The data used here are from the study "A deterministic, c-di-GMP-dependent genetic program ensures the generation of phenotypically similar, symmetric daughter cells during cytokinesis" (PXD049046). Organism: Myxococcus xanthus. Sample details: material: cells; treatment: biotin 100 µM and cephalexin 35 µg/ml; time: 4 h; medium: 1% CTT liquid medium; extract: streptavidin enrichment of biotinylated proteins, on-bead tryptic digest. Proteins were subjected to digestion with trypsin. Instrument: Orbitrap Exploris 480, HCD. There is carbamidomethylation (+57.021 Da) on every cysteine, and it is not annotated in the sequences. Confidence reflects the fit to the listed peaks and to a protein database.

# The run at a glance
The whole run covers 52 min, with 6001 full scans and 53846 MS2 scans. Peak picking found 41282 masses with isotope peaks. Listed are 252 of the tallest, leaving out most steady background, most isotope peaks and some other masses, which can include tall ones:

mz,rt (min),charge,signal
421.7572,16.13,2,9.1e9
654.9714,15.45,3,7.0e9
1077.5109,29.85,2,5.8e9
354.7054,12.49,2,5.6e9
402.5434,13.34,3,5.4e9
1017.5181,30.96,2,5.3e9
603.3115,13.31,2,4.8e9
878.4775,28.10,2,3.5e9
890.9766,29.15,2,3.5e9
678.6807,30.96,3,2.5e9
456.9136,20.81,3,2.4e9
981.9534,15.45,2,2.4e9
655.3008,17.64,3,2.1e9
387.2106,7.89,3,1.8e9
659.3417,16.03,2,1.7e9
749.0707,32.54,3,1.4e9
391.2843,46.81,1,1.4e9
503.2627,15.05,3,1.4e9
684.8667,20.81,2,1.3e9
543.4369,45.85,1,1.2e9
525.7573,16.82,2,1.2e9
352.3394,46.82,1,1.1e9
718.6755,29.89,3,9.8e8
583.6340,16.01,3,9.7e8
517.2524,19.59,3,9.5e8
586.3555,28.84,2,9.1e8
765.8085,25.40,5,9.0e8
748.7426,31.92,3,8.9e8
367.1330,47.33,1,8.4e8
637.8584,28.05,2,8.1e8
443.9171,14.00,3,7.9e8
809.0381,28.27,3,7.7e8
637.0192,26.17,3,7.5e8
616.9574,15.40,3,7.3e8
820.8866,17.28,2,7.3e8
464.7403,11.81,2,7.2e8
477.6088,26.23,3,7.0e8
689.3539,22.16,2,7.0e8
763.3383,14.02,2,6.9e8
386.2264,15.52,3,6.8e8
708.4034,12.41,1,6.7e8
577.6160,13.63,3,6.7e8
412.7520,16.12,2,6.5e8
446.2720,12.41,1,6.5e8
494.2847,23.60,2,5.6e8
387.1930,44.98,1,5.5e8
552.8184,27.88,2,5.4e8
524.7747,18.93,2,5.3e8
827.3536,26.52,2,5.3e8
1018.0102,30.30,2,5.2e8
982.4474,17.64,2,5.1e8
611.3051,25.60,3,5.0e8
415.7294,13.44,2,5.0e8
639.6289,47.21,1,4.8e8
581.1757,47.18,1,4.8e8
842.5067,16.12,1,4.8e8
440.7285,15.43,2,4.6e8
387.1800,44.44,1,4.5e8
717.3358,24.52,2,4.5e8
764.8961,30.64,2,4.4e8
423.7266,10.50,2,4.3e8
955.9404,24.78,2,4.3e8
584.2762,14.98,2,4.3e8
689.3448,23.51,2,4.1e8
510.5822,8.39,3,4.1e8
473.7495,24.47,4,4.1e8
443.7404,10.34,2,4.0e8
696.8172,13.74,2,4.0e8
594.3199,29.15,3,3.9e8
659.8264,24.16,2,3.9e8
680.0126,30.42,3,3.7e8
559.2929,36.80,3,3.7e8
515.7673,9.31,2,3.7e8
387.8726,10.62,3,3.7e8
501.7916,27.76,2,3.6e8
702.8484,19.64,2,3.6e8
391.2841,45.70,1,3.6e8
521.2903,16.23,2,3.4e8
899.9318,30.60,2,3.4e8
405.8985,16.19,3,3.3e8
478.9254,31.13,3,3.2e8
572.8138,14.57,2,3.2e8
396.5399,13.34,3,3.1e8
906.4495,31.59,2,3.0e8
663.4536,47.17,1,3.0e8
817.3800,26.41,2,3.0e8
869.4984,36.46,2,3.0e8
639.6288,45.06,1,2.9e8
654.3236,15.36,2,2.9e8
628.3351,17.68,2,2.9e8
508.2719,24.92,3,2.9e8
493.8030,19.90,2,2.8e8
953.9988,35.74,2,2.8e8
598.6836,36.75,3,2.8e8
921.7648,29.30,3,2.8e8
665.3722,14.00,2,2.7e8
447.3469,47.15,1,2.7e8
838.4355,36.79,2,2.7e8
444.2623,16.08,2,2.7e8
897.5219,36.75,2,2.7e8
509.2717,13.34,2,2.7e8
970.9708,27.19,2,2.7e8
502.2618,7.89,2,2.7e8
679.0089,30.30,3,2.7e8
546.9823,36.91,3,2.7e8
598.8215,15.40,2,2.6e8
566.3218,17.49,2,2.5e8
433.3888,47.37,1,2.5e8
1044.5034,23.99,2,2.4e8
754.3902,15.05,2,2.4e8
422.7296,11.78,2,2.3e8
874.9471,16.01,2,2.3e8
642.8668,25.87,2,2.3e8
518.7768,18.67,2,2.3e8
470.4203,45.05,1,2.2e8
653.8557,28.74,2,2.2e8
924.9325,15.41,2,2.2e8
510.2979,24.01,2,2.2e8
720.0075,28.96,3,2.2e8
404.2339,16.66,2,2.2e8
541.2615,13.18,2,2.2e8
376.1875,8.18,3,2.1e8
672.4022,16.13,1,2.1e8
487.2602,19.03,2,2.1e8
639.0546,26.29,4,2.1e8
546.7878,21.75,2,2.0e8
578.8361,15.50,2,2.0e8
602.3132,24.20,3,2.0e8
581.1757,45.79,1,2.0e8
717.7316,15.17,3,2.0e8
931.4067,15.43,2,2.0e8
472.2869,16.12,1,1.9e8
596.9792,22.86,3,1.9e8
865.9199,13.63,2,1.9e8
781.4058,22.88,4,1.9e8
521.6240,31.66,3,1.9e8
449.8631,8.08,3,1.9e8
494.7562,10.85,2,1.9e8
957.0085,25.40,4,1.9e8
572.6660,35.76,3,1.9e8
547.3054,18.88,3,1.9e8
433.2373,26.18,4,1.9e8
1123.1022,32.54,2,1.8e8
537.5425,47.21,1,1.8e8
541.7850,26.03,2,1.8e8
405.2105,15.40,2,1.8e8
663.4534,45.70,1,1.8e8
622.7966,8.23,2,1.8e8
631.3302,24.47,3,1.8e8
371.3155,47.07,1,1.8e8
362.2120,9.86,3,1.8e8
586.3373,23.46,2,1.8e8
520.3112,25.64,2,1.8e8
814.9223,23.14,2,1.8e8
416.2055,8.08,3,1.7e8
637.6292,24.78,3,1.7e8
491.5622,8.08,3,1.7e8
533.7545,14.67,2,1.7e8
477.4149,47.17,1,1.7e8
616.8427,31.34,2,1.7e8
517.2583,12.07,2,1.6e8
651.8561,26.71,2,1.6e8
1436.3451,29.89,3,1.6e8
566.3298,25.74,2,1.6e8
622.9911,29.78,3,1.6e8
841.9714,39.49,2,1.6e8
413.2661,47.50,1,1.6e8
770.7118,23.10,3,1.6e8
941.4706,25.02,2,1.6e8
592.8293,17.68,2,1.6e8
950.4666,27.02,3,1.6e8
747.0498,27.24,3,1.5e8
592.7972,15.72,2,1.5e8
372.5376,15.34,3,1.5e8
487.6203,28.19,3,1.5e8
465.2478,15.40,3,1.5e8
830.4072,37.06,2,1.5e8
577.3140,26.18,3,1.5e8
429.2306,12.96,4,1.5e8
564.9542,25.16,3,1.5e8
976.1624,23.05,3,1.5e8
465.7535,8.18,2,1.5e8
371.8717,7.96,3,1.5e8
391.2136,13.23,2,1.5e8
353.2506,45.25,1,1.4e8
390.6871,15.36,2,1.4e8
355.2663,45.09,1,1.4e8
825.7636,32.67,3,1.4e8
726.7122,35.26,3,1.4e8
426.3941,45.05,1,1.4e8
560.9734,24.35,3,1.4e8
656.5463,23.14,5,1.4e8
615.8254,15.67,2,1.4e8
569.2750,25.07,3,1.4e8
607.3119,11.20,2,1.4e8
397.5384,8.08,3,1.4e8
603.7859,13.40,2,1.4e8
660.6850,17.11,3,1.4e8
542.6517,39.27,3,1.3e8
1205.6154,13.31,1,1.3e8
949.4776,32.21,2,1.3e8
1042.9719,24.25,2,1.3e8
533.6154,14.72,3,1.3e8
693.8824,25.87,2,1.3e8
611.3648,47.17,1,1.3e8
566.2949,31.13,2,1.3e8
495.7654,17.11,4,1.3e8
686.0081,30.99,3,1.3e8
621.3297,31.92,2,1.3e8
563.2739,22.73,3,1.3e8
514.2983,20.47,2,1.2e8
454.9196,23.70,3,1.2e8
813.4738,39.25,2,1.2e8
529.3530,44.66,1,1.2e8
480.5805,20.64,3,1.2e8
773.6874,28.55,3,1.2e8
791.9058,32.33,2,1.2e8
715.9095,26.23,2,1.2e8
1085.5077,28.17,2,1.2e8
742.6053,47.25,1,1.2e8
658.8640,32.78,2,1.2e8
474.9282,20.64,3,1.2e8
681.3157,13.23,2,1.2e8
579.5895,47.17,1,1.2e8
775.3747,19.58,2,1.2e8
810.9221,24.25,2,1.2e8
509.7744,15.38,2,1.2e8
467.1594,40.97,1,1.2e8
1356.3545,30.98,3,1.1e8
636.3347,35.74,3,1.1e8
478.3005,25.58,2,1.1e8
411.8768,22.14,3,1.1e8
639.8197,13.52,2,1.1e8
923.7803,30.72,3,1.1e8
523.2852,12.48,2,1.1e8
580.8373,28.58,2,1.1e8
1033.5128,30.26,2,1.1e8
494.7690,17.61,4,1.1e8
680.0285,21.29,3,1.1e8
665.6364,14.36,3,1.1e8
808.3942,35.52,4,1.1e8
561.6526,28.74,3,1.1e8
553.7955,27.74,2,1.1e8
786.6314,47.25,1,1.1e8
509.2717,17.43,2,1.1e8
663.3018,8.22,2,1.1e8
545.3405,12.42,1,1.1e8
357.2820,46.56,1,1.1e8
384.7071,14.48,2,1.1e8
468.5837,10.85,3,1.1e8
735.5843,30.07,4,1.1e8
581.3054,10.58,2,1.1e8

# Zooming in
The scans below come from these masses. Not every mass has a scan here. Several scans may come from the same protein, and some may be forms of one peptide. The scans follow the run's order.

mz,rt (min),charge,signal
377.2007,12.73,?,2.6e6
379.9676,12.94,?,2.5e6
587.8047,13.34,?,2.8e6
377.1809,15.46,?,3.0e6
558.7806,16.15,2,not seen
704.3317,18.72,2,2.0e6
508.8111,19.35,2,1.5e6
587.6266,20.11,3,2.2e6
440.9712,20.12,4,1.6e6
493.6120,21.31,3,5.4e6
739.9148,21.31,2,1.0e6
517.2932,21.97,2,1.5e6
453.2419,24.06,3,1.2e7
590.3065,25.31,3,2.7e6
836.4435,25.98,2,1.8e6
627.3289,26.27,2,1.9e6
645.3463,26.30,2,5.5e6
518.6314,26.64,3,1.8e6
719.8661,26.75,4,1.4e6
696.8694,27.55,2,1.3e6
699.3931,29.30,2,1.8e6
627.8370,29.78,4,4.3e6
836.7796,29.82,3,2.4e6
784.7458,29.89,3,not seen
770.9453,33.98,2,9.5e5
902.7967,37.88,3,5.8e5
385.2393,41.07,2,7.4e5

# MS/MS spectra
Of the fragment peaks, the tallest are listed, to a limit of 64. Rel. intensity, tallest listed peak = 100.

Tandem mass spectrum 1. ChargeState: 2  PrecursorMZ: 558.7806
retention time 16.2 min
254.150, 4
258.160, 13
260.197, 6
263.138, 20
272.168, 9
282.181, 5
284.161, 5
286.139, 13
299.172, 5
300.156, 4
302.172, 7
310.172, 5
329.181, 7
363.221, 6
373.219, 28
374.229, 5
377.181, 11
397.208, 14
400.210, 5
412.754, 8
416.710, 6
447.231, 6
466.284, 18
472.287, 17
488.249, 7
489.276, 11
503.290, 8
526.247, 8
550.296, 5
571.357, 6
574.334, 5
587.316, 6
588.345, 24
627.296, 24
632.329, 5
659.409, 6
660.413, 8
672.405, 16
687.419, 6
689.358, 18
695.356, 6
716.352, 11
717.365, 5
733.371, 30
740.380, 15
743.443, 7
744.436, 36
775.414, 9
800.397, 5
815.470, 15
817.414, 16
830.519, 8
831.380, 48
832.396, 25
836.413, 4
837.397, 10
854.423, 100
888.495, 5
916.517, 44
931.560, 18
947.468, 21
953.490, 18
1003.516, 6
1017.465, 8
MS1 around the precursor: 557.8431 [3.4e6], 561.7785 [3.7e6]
Putative peptide: YVNLTESYK (0.99)
Peak annotations: 310.172 is y2 | 397.208 is y3 | 526.247 is y4 | 627.296 is y5 | 740.380 is y6 | 854.423 is y7 | 953.490 is y8 | 263.138 is b2 | 377.181 is b3 | 836.413 is y7-H2O | 837.397 is y7-NH3 | 329.181 is int(NLT)

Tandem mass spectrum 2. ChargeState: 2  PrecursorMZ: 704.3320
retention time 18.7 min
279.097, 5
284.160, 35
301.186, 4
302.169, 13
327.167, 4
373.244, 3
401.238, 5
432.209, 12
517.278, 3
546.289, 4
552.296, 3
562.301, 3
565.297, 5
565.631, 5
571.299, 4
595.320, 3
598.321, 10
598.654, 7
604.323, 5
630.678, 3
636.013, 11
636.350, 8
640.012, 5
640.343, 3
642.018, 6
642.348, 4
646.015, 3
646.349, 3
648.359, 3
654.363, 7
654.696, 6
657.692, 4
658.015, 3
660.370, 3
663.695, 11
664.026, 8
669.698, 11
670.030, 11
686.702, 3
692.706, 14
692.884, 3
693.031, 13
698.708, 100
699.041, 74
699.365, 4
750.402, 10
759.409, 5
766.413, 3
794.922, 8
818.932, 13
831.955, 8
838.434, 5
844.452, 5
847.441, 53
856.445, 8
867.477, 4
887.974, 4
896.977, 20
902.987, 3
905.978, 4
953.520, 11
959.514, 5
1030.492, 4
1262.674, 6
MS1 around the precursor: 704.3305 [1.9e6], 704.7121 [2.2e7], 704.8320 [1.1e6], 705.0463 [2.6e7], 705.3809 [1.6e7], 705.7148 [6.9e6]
Putative peptide: YDVGNENVVYVH (0.40); another sequence or form (0.60)
Peak annotations: 517.278 is y4 | 1030.492 is y9 | 279.097 is b2

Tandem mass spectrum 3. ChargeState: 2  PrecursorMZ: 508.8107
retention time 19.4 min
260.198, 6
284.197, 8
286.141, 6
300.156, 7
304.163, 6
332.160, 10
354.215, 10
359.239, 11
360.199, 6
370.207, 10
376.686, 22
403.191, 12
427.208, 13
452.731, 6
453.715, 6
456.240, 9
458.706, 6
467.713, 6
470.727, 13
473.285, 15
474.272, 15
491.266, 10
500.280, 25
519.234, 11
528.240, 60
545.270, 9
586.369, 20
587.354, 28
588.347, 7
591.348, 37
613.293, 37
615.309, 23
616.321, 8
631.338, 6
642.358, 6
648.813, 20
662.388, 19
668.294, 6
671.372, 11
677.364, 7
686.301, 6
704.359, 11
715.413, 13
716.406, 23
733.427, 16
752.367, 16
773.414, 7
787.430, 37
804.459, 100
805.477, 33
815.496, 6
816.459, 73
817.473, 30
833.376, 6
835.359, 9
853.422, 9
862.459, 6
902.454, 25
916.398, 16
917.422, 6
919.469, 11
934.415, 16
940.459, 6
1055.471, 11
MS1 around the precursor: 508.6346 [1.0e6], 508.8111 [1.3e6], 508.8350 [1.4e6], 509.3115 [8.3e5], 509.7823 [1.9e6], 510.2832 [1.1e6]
Putative peptide: LVAAAPAYLK (0.99)
Peak annotations: 260.198 is y2 | 591.348 is y5 | 662.388 is y6 | 733.427 is y7 | 804.459 is y8 | 284.197 is b3 | 716.406 is y7-NH3 | 787.430 is y8-NH3 | 332.160 is int(PAY)

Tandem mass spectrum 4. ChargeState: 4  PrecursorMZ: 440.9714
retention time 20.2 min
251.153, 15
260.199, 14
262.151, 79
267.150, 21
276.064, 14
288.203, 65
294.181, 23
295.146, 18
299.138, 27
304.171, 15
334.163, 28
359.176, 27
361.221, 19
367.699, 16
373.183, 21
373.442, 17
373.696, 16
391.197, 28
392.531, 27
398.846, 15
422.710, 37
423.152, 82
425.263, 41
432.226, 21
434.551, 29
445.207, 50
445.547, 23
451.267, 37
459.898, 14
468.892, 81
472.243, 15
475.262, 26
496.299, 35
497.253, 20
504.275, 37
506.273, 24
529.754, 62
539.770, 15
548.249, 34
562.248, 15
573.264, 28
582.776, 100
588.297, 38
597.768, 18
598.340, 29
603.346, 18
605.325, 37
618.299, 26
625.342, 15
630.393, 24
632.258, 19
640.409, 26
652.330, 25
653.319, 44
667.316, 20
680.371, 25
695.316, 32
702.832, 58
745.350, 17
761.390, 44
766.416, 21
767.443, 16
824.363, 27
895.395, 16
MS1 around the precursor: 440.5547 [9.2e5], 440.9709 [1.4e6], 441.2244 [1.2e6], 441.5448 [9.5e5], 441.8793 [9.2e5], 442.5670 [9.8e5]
Putative peptide: DQHNHIVVDLDNVSR (0.99)
Peak annotations: 262.151 is y2 | 361.221 is y3 | 475.262 is y4 | 632.258 is b5 | 745.350 is b6 | 422.710 is b7++ | 472.243 is b8++ | 529.754 is b9++ | 391.197 is b10+++ | 573.264 is y5-NH3 | 625.342 is y11-NH3++
Probably co-isolated: FRDEFEAHIR (3+, m/z 440.56): 288.203 is y2 | 425.263 is y3 | 496.299 is y4 | 548.249 is b4 | 695.316 is b5 | 824.363 is b6 | 895.395 is b7

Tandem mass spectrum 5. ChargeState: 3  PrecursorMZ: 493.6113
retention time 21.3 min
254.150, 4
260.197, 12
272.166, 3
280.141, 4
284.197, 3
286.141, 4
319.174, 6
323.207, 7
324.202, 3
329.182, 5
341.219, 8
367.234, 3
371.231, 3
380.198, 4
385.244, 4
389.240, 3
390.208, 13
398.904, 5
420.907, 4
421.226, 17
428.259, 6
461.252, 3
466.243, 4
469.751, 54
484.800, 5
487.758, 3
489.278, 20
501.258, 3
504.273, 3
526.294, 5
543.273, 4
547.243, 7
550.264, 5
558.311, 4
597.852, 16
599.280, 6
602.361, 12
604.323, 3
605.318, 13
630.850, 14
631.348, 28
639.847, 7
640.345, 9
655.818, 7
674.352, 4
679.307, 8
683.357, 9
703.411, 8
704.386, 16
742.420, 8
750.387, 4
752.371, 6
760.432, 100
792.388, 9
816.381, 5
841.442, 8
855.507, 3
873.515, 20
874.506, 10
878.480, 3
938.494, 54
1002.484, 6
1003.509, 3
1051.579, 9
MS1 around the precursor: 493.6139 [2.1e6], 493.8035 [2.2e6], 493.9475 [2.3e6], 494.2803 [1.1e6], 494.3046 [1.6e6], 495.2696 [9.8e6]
Putative peptide: TVQVIPHVTDEIK (0.99)
Peak annotations: 260.197 is y2 | 389.240 is y3 | 504.273 is y4 | 605.318 is y5 | 704.386 is y6 | 841.442 is y7 | 421.226 is y7++ | 938.494 is y8 | 469.751 is y8++ | 1051.579 is y9 | 526.294 is y9++ | 329.182 is b3 | 874.506 is b8 | 371.231 is y3-H2O | 630.850 is y11-H2O++ | 631.348 is y11-NH3++ | 341.219 is int(QVI) | 550.264 is int(PHVTD) | 679.307 is int(PHVTDE)
Probably co-isolated: ILGTLVAGSR (2+, m/z 493.80): 284.197 is b3 | 319.174 is y3 | 385.244 is b4 | 390.208 is y4 | 489.278 is y5 | 602.361 is y6 | 703.411 is y7 | 760.432 is y8 | 873.515 is y9

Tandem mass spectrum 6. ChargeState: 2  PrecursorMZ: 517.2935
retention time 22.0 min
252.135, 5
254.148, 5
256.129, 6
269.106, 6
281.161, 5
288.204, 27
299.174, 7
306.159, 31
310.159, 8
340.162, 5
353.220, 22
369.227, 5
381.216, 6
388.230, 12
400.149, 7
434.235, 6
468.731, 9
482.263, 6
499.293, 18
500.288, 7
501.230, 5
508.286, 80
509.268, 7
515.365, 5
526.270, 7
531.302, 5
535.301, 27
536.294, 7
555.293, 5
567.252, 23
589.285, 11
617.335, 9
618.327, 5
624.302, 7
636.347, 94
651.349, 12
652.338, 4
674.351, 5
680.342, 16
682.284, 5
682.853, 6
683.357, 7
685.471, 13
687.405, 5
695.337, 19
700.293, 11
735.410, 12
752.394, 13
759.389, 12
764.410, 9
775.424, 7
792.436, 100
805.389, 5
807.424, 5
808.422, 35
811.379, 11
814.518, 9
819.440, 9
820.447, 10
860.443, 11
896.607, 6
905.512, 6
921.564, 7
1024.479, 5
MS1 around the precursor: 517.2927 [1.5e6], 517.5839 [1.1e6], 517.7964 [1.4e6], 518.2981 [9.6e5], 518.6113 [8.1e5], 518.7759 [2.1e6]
Putative peptide: QLGVTFNVR (0.99)
Peak annotations: 388.230 is y3 | 535.301 is y4 | 636.347 is y5 | 735.410 is y6 | 792.436 is y7 | 905.512 is y8 | 299.174 is b3 | 499.293 is b5 | 618.327 is y5-H2O | 310.159 is y5-NH3++ | 775.424 is y7-NH3 | 281.161 is b3-H2O | 381.216 is b4-NH3 | 482.263 is b5-NH3 | 508.286 is p-H2O++
Probably co-isolated: ILIADGASFK (2+, m/z 517.80): 509.268 is y5 | 624.302 is y6 | 695.337 is y7 | 808.422 is y8

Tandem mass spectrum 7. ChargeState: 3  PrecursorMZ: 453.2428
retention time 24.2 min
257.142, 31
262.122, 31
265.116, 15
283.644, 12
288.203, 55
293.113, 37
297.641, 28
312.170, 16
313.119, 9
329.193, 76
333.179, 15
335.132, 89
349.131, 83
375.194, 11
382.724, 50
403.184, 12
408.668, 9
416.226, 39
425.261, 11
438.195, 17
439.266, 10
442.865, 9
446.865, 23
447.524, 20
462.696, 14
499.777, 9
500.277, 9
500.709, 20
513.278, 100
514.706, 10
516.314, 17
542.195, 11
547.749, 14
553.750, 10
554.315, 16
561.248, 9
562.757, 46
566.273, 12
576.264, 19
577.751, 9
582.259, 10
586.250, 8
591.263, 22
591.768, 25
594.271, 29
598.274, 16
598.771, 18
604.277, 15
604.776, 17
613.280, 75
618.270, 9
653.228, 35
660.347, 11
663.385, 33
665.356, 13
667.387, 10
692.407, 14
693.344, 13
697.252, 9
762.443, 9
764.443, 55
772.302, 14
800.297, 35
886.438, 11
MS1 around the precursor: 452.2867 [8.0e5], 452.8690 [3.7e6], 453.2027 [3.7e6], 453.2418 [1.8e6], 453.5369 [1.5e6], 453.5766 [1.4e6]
Putative peptide: STYELPLELHR (0.90)
Peak annotations: 425.261 is y3 | 667.387 is y5 | 764.443 is y6 | 382.724 is y6++ | 439.266 is y7++ | 594.271 is b5 | 576.264 is b5-H2O

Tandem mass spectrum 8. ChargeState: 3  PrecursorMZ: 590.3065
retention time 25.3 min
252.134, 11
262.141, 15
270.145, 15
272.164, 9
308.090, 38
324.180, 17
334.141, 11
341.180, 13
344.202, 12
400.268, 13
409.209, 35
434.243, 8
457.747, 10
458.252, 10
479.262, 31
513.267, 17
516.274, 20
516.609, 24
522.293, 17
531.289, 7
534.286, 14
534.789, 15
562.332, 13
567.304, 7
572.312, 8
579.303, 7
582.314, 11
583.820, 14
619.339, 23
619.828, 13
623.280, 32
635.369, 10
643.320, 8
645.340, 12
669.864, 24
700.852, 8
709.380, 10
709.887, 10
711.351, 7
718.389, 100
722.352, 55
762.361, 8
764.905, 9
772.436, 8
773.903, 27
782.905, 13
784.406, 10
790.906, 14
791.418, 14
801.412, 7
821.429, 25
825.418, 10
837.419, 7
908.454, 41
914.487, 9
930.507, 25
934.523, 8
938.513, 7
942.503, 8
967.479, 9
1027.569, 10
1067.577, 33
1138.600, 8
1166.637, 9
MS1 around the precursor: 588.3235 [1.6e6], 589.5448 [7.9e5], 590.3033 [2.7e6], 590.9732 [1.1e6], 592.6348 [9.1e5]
Putative peptide: GFEPTAVHSAHLLFDK (0.50); GFEPTAVHSAHLIFDK (0.50)
Peak annotations for the leading candidate: 262.141 is y2 | 409.209 is y3 | 522.293 is y4 | 772.436 is y6 | 930.507 is y8 | 534.286 is y9++ | 1166.637 is y10 | 583.820 is y10++ | 619.339 is y11++ | 669.864 is y12++ | 718.389 is y13++ | 479.262 is y13+++ | 782.905 is y14++ | 334.141 is b3 | 709.380 is y13-H2O++ | 773.903 is y14-H2O++ | 252.134 is int(PTA-H2O) | 270.145 is int(PTA) | 534.789 is y9++ M+1 | 709.887 is y13-H2O++ M+1

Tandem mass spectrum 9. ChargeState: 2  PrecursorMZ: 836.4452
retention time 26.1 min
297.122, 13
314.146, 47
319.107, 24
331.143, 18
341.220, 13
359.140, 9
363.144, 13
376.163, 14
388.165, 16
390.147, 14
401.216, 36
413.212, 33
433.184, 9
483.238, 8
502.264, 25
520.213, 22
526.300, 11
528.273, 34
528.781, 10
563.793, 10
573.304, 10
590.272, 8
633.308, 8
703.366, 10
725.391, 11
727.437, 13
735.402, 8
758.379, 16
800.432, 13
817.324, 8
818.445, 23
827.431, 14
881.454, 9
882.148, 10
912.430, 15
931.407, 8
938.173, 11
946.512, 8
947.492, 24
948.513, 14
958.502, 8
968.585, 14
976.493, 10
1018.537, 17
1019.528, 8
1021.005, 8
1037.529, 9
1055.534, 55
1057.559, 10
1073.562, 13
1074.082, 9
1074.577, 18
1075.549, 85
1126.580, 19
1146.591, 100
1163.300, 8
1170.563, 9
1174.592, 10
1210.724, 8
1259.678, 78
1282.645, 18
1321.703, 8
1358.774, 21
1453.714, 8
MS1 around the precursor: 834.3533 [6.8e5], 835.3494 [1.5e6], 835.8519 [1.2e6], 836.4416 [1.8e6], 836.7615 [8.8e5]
Putative peptide: GQQVIAGAFNLATPER (0.99)
Peak annotations: 401.216 is y3 | 502.264 is y4 | 573.304 is y5 | 800.432 is y7 | 947.492 is y8 | 1018.537 is y9 | 1075.549 is y10 | 1146.591 is y11 | 1259.678 is y12 | 314.146 is b3 | 413.212 is b4 | 526.300 is b5 | 725.391 is b8 | 1057.559 is y10-H2O | 735.402 is y14-NH3++ | 297.122 is b3-NH3 | 827.431 is p-H2O++ | 341.220 is int(QVI)

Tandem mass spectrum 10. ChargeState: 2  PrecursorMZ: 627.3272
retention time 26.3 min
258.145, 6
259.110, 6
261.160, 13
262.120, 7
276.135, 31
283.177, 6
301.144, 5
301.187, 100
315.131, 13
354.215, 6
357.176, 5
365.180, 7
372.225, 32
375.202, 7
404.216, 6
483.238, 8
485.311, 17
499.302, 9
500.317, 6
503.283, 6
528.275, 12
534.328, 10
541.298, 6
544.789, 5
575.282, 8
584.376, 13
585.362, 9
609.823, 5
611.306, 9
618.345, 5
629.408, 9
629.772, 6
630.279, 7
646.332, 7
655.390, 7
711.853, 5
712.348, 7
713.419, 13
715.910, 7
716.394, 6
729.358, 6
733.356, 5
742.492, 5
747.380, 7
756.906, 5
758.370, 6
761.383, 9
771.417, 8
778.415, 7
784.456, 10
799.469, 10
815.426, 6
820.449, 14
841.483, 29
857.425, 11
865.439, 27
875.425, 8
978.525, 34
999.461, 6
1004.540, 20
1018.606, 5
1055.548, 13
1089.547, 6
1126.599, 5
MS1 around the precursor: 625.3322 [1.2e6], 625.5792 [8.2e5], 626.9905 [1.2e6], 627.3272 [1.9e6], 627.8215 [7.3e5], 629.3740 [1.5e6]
Putative peptide: FQLSFQVEGAK (0.99)
Peak annotations: 404.216 is y4 | 503.283 is y5 | 778.415 is y7 | 865.439 is y8 | 978.525 is y9 | 276.135 is b2 | 258.145 is y3-NH3 | 761.383 is y7-NH3 | 544.789 is y10-H2O++ | 259.110 is b2-NH3 | 733.356 is b6-H2O | 1089.547 is b10-H2O | 357.176 is int(QVE) | 375.202 is int(FQV)

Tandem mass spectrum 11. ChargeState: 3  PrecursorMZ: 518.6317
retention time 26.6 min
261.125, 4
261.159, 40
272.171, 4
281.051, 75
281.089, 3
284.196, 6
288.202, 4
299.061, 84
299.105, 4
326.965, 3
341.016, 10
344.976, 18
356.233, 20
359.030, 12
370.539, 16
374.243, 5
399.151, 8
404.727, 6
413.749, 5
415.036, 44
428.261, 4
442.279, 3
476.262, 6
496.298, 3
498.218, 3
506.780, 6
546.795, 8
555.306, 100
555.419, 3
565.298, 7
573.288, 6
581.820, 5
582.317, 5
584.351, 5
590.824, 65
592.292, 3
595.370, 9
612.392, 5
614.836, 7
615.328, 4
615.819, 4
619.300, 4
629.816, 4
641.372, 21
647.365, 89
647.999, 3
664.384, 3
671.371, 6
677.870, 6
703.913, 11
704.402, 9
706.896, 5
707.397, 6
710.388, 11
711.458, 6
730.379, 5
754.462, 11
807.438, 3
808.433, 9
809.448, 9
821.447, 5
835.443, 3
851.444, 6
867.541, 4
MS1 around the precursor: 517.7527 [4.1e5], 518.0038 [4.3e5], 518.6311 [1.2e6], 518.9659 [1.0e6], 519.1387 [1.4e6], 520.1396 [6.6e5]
Putative peptide: FLIAPGEDVPALRR (0.99)
Peak annotations: 612.392 is y5 | 711.458 is y6 | 356.233 is y6++ | 413.749 is y7++ | 506.780 is y9++ | 555.306 is y10++ | 590.824 is y11++ | 647.365 is y12++ | 703.913 is y13++ | 261.159 is b2 | 374.243 is b3 | 595.370 is y5-NH3 | 546.795 is y10-NH3++ | 581.820 is y11-H2O++ | 582.317 is y11-NH3++ | 710.388 is b7-H2O | 399.151 is int(PGED) | 498.218 is int(PGEDV)
Probably co-isolated: GILLGGVPGVR (2+, m/z 519.33): 284.196 is b3 | 428.261 is y4 | 584.351 is y6 | 641.372 is y7 | 867.541 is y9

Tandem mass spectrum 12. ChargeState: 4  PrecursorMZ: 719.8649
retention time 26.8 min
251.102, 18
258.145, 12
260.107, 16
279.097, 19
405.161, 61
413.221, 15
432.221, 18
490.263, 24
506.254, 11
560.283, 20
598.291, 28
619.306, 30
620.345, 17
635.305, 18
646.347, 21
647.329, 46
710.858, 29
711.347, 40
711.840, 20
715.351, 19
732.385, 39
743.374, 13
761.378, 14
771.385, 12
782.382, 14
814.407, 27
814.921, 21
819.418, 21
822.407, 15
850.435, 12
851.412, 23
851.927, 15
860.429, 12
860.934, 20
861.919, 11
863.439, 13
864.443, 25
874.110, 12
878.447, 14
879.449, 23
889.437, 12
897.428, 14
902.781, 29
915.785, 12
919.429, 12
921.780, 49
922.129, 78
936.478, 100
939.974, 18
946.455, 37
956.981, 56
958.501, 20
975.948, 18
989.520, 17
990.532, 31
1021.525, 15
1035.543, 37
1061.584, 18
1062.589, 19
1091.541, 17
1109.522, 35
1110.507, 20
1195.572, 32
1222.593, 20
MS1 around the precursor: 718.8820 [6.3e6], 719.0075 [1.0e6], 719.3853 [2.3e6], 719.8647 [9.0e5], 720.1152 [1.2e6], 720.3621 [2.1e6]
Putative peptide: LGSYACALKPGSLAHQLYGQDTIQER (0.90)
Peak annotations: 432.221 is y3 | 646.347 is y5 | 761.378 is y6 | 889.437 is y7 | 946.455 is y8 | 1109.522 is y9 | 1222.593 is y10 | 956.981 is y17++ | 819.418 is y22+++ | 902.781 is y24+++ | 921.780 is y25+++ | 258.145 is b3 | 743.374 is y6-H2O

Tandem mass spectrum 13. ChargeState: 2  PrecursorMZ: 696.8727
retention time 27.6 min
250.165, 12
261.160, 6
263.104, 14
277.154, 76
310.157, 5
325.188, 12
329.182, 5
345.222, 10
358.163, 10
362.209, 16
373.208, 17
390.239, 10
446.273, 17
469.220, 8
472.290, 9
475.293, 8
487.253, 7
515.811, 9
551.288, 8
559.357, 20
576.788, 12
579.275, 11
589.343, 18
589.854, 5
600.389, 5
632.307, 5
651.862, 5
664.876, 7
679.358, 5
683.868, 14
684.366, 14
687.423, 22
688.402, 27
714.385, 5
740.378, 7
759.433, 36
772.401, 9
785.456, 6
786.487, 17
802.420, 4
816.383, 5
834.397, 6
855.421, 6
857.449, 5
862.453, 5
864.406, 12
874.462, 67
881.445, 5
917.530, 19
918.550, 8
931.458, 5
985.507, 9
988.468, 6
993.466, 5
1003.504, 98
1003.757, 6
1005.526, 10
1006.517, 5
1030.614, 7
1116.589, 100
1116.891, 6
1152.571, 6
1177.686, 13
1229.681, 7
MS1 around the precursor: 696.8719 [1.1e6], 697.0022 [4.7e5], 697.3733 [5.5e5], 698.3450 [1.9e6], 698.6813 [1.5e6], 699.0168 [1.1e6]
Putative peptide: YLIEDAELTIGR (0.99)
Peak annotations: 345.222 is y3 | 446.273 is y4 | 559.357 is y5 | 688.402 is y6 | 759.433 is y7 | 874.462 is y8 | 1003.504 is y9 | 1116.589 is y10 | 1229.681 is y11 | 277.154 is b2 | 390.239 is b3 | 834.397 is b7 | 985.507 is y9-H2O | 816.383 is b7-H2O | 358.163 is int(IED)

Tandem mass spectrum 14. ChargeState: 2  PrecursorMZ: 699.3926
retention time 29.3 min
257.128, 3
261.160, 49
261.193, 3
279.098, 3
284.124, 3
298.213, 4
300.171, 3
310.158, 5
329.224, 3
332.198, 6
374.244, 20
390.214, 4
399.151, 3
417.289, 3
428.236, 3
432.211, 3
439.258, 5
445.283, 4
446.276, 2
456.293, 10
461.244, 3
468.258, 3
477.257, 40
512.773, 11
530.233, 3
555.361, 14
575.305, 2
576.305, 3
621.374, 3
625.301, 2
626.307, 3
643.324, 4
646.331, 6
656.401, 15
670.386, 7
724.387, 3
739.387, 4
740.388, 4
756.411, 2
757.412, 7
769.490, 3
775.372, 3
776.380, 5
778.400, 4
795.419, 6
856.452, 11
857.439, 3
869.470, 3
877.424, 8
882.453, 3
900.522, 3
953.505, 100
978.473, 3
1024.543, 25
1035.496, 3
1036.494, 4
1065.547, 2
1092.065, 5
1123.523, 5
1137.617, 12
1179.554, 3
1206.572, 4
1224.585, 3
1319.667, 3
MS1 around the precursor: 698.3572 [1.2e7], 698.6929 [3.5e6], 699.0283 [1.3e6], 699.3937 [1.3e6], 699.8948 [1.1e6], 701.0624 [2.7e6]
Compared with scan 11, this peptide measures about 156.10 Da lighter. The peaks in common include that scan's b2 and b3. Shifted by that mass, divided by the ion's charge: that scan's y5 to 456.293 (y4 here), y6 to 555.361 (y5 here), y10++ to 477.257 (y9++ here), y11++ to 512.773 (y10++ here).
Putative peptide: FLIAPGEDVPALR (0.99)
Peak annotations: 456.293 is y4 | 555.361 is y5 | 670.386 is y6 | 856.452 is y8 | 953.505 is y9 | 477.257 is y9++ | 1024.543 is y10 | 512.773 is y10++ | 1137.617 is y11 | 261.160 is b2 | 374.244 is b3 | 445.283 is b4 | 417.289 is a4 | 284.124 is int(PGE) | 298.213 is int(LIA) | 399.151 is int(PGED)

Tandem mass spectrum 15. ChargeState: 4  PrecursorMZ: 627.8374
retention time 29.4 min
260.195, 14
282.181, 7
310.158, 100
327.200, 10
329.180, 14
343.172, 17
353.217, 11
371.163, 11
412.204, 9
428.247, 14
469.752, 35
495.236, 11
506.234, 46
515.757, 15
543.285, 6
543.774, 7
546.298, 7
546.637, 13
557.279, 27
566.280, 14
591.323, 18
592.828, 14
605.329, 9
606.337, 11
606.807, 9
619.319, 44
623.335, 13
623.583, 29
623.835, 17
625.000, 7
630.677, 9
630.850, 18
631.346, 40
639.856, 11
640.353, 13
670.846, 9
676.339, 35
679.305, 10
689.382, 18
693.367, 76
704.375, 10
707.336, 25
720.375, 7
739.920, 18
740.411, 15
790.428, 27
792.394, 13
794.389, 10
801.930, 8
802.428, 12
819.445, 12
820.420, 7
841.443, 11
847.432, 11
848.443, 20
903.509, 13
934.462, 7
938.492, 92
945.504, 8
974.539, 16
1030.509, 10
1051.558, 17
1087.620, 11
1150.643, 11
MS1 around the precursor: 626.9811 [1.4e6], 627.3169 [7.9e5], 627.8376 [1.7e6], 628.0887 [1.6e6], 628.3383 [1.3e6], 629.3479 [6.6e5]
Compared with scan 5, this peptide measures about 1029.51 Da heavier. Recurring here: that scan's y2, y6, y7, y8, y8++ and y9.
Putative peptide: RGEYLGK[+226.0776]TVQVIPHVTDEIK (0.90)
Peak annotations: 260.195 is y2 | 704.375 is y6 | 841.443 is y7 | 938.492 is y8 | 469.752 is y8++ | 1051.558 is y9 | 1150.643 is y10 | 639.856 is y11++ | 689.382 is y12++ | 739.920 is y13++ | 945.504 is y15++ | 630.677 is y15+++ | 343.172 is b3 | 506.234 is b4 | 619.319 is b5 | 310.158 is b5++ | 676.339 is b6 | 1030.509 is b7 | 515.757 is b7++ | 566.280 is b8++ | 630.850 is y11-H2O++ | 631.346 is y11-NH3++ | 557.279 is b8-H2O++ | 606.807 is b9-H2O++ | 670.846 is b10-H2O++ | 720.375 is b11-H2O++ | 591.323 is a5 | 623.335 is p-H2O++++ | 623.583 is p-NH3++++ | 327.200 is int(VQV) | 329.180 is int(TVQ) | 428.247 is int(TVQV) | 679.305 is int(PHVTDE) | 623.835 is p-NH3++++ M+1 | 640.353 is y11++ M+1

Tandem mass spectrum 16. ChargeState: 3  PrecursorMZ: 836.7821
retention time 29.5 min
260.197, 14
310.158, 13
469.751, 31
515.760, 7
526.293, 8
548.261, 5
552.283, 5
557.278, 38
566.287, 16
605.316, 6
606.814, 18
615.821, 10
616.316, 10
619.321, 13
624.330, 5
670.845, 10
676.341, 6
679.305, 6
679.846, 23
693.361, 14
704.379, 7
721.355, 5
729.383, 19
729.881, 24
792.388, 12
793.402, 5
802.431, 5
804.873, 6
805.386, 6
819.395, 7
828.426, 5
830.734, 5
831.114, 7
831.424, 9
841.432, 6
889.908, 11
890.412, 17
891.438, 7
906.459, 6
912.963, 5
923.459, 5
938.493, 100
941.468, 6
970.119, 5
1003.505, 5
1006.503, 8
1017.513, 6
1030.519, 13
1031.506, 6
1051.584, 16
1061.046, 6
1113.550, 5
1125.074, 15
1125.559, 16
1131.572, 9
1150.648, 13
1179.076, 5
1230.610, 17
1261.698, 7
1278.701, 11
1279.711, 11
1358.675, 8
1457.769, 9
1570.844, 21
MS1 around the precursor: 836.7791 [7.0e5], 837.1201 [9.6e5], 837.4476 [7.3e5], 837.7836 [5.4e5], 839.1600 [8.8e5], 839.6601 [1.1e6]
Same neutral mass as scan 15, in a different charge state and at about the same time. Recurring here: that scan's b7++, b8++, y2, y6, y7, y8, y8++ and y10.
Putative peptide: RGEYLGK[+226.0776]TVQVIPHVTDEIK (0.90)
Peak annotations: 260.197 is y2 | 605.316 is y5 | 704.379 is y6 | 841.432 is y7 | 938.493 is y8 | 469.751 is y8++ | 1051.584 is y9 | 526.293 is y9++ | 1150.648 is y10 | 1278.701 is y11 | 619.321 is b5 | 310.158 is b5++ | 676.341 is b6 | 1030.519 is b7 | 515.760 is b7++ | 1131.572 is b8 | 566.287 is b8++ | 1230.610 is b9 | 615.821 is b9++ | 1358.675 is b10 | 679.846 is b10++ | 1457.769 is b11 | 729.383 is b11++ | 1570.844 is b12 | 1125.074 is b18++ | 1261.698 is y11-NH3 | 1113.550 is b8-H2O | 557.278 is b8-H2O++ | 606.814 is b9-H2O++ | 670.845 is b10-H2O++ | 831.114 is p-NH3+++ | 679.305 is int(PHVTDE) | 729.881 is b11++ M+1 | 1279.711 is y11 M+1

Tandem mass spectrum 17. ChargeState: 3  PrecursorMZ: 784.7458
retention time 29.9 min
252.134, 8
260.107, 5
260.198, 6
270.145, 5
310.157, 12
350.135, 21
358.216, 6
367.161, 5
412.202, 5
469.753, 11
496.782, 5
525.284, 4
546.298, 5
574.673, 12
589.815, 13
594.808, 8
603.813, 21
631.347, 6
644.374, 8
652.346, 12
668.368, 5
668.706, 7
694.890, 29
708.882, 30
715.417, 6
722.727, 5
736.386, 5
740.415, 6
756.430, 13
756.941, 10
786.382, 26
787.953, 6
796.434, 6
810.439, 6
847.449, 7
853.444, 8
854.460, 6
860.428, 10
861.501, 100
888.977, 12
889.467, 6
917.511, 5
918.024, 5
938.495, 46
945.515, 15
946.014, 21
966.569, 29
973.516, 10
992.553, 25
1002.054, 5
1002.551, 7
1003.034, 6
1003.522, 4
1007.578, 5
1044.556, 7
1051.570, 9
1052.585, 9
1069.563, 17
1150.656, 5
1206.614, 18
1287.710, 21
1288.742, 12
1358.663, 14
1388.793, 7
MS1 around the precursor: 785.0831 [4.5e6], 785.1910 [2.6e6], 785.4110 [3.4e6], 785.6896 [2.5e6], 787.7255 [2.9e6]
Putative peptide: GEYLGK[+226.0776]TVQVIPHVTDEIK (0.40); another sequence or form (0.60)
Peak annotations: 260.198 is y2 | 938.495 is y8 | 469.753 is y8++ | 1051.570 is y9 | 1150.656 is y10 | 945.515 is y15++ | 1002.054 is y16++ | 722.727 is y17+++ | 350.135 is b3 | 631.347 is y11-NH3++ | 946.014 is y15++ M+1 | 1002.551 is y16++ M+1

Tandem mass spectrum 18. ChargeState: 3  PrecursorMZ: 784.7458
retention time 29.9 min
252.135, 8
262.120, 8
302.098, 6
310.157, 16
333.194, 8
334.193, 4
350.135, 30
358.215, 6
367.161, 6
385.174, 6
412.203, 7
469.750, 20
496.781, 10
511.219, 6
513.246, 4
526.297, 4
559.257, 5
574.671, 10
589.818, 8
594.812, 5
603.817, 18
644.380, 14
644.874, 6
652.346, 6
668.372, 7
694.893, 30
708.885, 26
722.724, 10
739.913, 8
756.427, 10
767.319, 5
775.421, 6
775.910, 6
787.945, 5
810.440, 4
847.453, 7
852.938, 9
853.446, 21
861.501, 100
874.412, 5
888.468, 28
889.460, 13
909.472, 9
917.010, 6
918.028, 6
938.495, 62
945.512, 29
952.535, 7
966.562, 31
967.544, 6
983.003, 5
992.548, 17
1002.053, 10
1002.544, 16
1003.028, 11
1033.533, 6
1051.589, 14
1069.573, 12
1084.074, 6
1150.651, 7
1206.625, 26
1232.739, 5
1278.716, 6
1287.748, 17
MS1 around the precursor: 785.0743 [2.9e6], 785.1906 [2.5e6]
Putative peptide: GEYLGK[+226.0776]TVQVIPHVTDEIK (0.40); another sequence or form (0.60)
Peak annotations: 938.495 is y8 | 469.750 is y8++ | 1051.589 is y9 | 526.297 is y9++ | 1150.651 is y10 | 1278.716 is y11 | 739.913 is y13++ | 917.010 is y14++ | 945.512 is y15++ | 1002.053 is y16++ | 668.372 is y16+++ | 722.724 is y17+++ | 350.135 is b3 | 874.412 is b6 | 513.246 is int(GK[+226.0776]T)

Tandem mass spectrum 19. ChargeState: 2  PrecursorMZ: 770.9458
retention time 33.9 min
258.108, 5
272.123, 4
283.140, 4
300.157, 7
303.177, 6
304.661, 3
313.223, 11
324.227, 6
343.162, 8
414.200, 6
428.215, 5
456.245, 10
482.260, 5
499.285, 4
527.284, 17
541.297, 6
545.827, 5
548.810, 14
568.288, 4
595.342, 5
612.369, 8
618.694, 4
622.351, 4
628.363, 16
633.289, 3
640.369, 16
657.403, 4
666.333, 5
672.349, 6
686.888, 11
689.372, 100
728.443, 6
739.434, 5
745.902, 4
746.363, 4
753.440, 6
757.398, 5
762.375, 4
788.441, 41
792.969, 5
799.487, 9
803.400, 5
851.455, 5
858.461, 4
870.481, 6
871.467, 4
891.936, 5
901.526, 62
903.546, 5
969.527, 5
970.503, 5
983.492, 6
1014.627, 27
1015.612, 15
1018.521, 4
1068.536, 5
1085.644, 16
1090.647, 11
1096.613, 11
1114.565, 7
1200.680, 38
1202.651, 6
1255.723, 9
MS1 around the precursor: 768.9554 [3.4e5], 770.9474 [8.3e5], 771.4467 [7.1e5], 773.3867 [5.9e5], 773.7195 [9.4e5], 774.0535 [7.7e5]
Putative peptide: LAGVDAILVPGGFGVR (0.90)
Peak annotations: 689.372 is y7 | 788.441 is y8 | 901.526 is y9 | 1014.627 is y10 | 1085.644 is y11 | 1200.680 is y12 | 456.245 is b5 | 527.284 is b6 | 640.369 is b7 | 753.440 is b8 | 672.349 is y7-NH3 | 499.285 is y10-NH3++ | 622.351 is b7-H2O | 612.369 is a7 | 272.123 is int(GVD) | 300.157 is int(DAI) | 343.162 is int(AGVD)

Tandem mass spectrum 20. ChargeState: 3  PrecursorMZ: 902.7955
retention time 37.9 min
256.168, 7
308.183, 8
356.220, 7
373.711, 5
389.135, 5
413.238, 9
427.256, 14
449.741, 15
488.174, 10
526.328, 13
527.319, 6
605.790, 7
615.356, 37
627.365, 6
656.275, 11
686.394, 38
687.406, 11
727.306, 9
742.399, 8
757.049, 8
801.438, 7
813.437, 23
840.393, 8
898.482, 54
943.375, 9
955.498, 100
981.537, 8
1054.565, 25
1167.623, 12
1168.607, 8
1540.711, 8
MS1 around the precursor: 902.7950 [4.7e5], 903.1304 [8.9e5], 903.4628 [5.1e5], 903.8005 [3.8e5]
Putative peptide: ILEAVTDAPAEGWDALVGPDAPPFVR (0.99)
Peak annotations: 615.356 is y5 | 308.183 is y5++ | 686.394 is y6 | 801.438 is y7 | 898.482 is y8 | 449.741 is y8++ | 955.498 is y9 | 1054.565 is y10 | 356.220 is b3 | 427.256 is b4 | 526.328 is b5 | 627.365 is b6 | 742.399 is b7 | 813.437 is b8 | 981.537 is b10 | 413.238 is int(LEAV) | 488.174 is int(EGWD)

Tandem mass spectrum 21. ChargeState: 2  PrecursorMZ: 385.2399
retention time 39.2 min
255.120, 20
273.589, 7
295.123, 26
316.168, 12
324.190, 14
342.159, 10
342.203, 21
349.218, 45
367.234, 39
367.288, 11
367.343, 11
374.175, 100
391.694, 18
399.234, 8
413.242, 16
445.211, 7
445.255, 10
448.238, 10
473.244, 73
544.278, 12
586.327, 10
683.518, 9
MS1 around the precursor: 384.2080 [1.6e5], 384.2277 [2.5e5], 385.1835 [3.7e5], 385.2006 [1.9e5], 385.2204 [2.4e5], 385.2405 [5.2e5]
Putative peptide: unknown

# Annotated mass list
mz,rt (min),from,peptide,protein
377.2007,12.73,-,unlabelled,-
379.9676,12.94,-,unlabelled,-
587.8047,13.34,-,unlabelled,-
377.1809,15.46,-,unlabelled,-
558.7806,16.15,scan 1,YVNLTESYK,pyrG
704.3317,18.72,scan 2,YDVGNENVVYVH (only a guess),"pyrG, if the peptide is right"
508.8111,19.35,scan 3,LVAAAPAYLK,GNAT family N-acetyltransferase (Q1DFH7)
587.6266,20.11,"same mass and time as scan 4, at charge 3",DQHNHIVVDLDNVSR,diguanylate cyclase (A0AAE6KR83)
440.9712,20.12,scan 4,DQHNHIVVDLDNVSR,diguanylate cyclase (A0AAE6KR83)
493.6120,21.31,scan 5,TVQVIPHVTDEIK,pyrG
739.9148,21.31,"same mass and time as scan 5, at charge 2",TVQVIPHVTDEIK,pyrG
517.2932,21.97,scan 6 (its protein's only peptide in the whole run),QLGVTFNVR,Uncharacterized protein (A0AAE6KUP4) (rests on one peptide)
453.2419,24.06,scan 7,STYELPLELHR,pyrG
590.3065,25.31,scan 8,GFEPTAVHSAHLLFDK (I or L uncertain),GNAT family N-acetyltransferase (Q1DFH7)
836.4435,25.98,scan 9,GQQVIAGAFNLATPER,GNAT family N-acetyltransferase (Q1DFH7)
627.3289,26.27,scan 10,FQLSFQVEGAK,SNF2/helicase domain protein (Q1D8F3)
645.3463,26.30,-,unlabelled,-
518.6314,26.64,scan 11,FLIAPGEDVPALRR,GNAT family N-acetyltransferase (Q1DFH7)
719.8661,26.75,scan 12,LGSYACALKPGSLAHQLYGQDTIQER,pyrG
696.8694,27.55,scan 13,YLIEDAELTIGR,diguanylate cyclase (A0AAE6KR83)
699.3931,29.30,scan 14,FLIAPGEDVPALR,GNAT family N-acetyltransferase (Q1DFH7)
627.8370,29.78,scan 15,RGEYLGK[+226.0776]TVQVIPHVTDEIK,pyrG
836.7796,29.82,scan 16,RGEYLGK[+226.0776]TVQVIPHVTDEIK,pyrG
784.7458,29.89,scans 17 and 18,GEYLGK[+226.0776]TVQVIPHVTDEIK (only a guess),"pyrG, if the peptide is right"
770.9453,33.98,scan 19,LAGVDAILVPGGFGVR,pyrG
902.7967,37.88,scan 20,ILEAVTDAPAEGWDALVGPDAPPFVR,GNAT family N-acetyltransferase (Q1DFH7)
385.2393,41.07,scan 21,unlabelled,-

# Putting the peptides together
- Scans 1, 5, 7, 12, 15, 16 and 19: 6 peptides of CTP synthase (pyrG, Q1DDB7). These scans cover residues 108-127, 246-256, 302-310, 346-361 and 436-461 of its 546 residues. Scans 2, 17 and 18 may belong here too.
- Scans 3, 8, 9, 11, 14 and 20: 6 peptides of GNAT family N-acetyltransferase (MXAN_0316, Q1DFH7). These scans cover residues 11-36, 68-77, 119-132, 273-288 and 337-352 of its 399 residues.
- Scans 4 and 13: 2 peptides of diguanylate cyclase (BHS09_07540, A0AAE6KR83). These scans cover residues 38-64 of its 293 residues.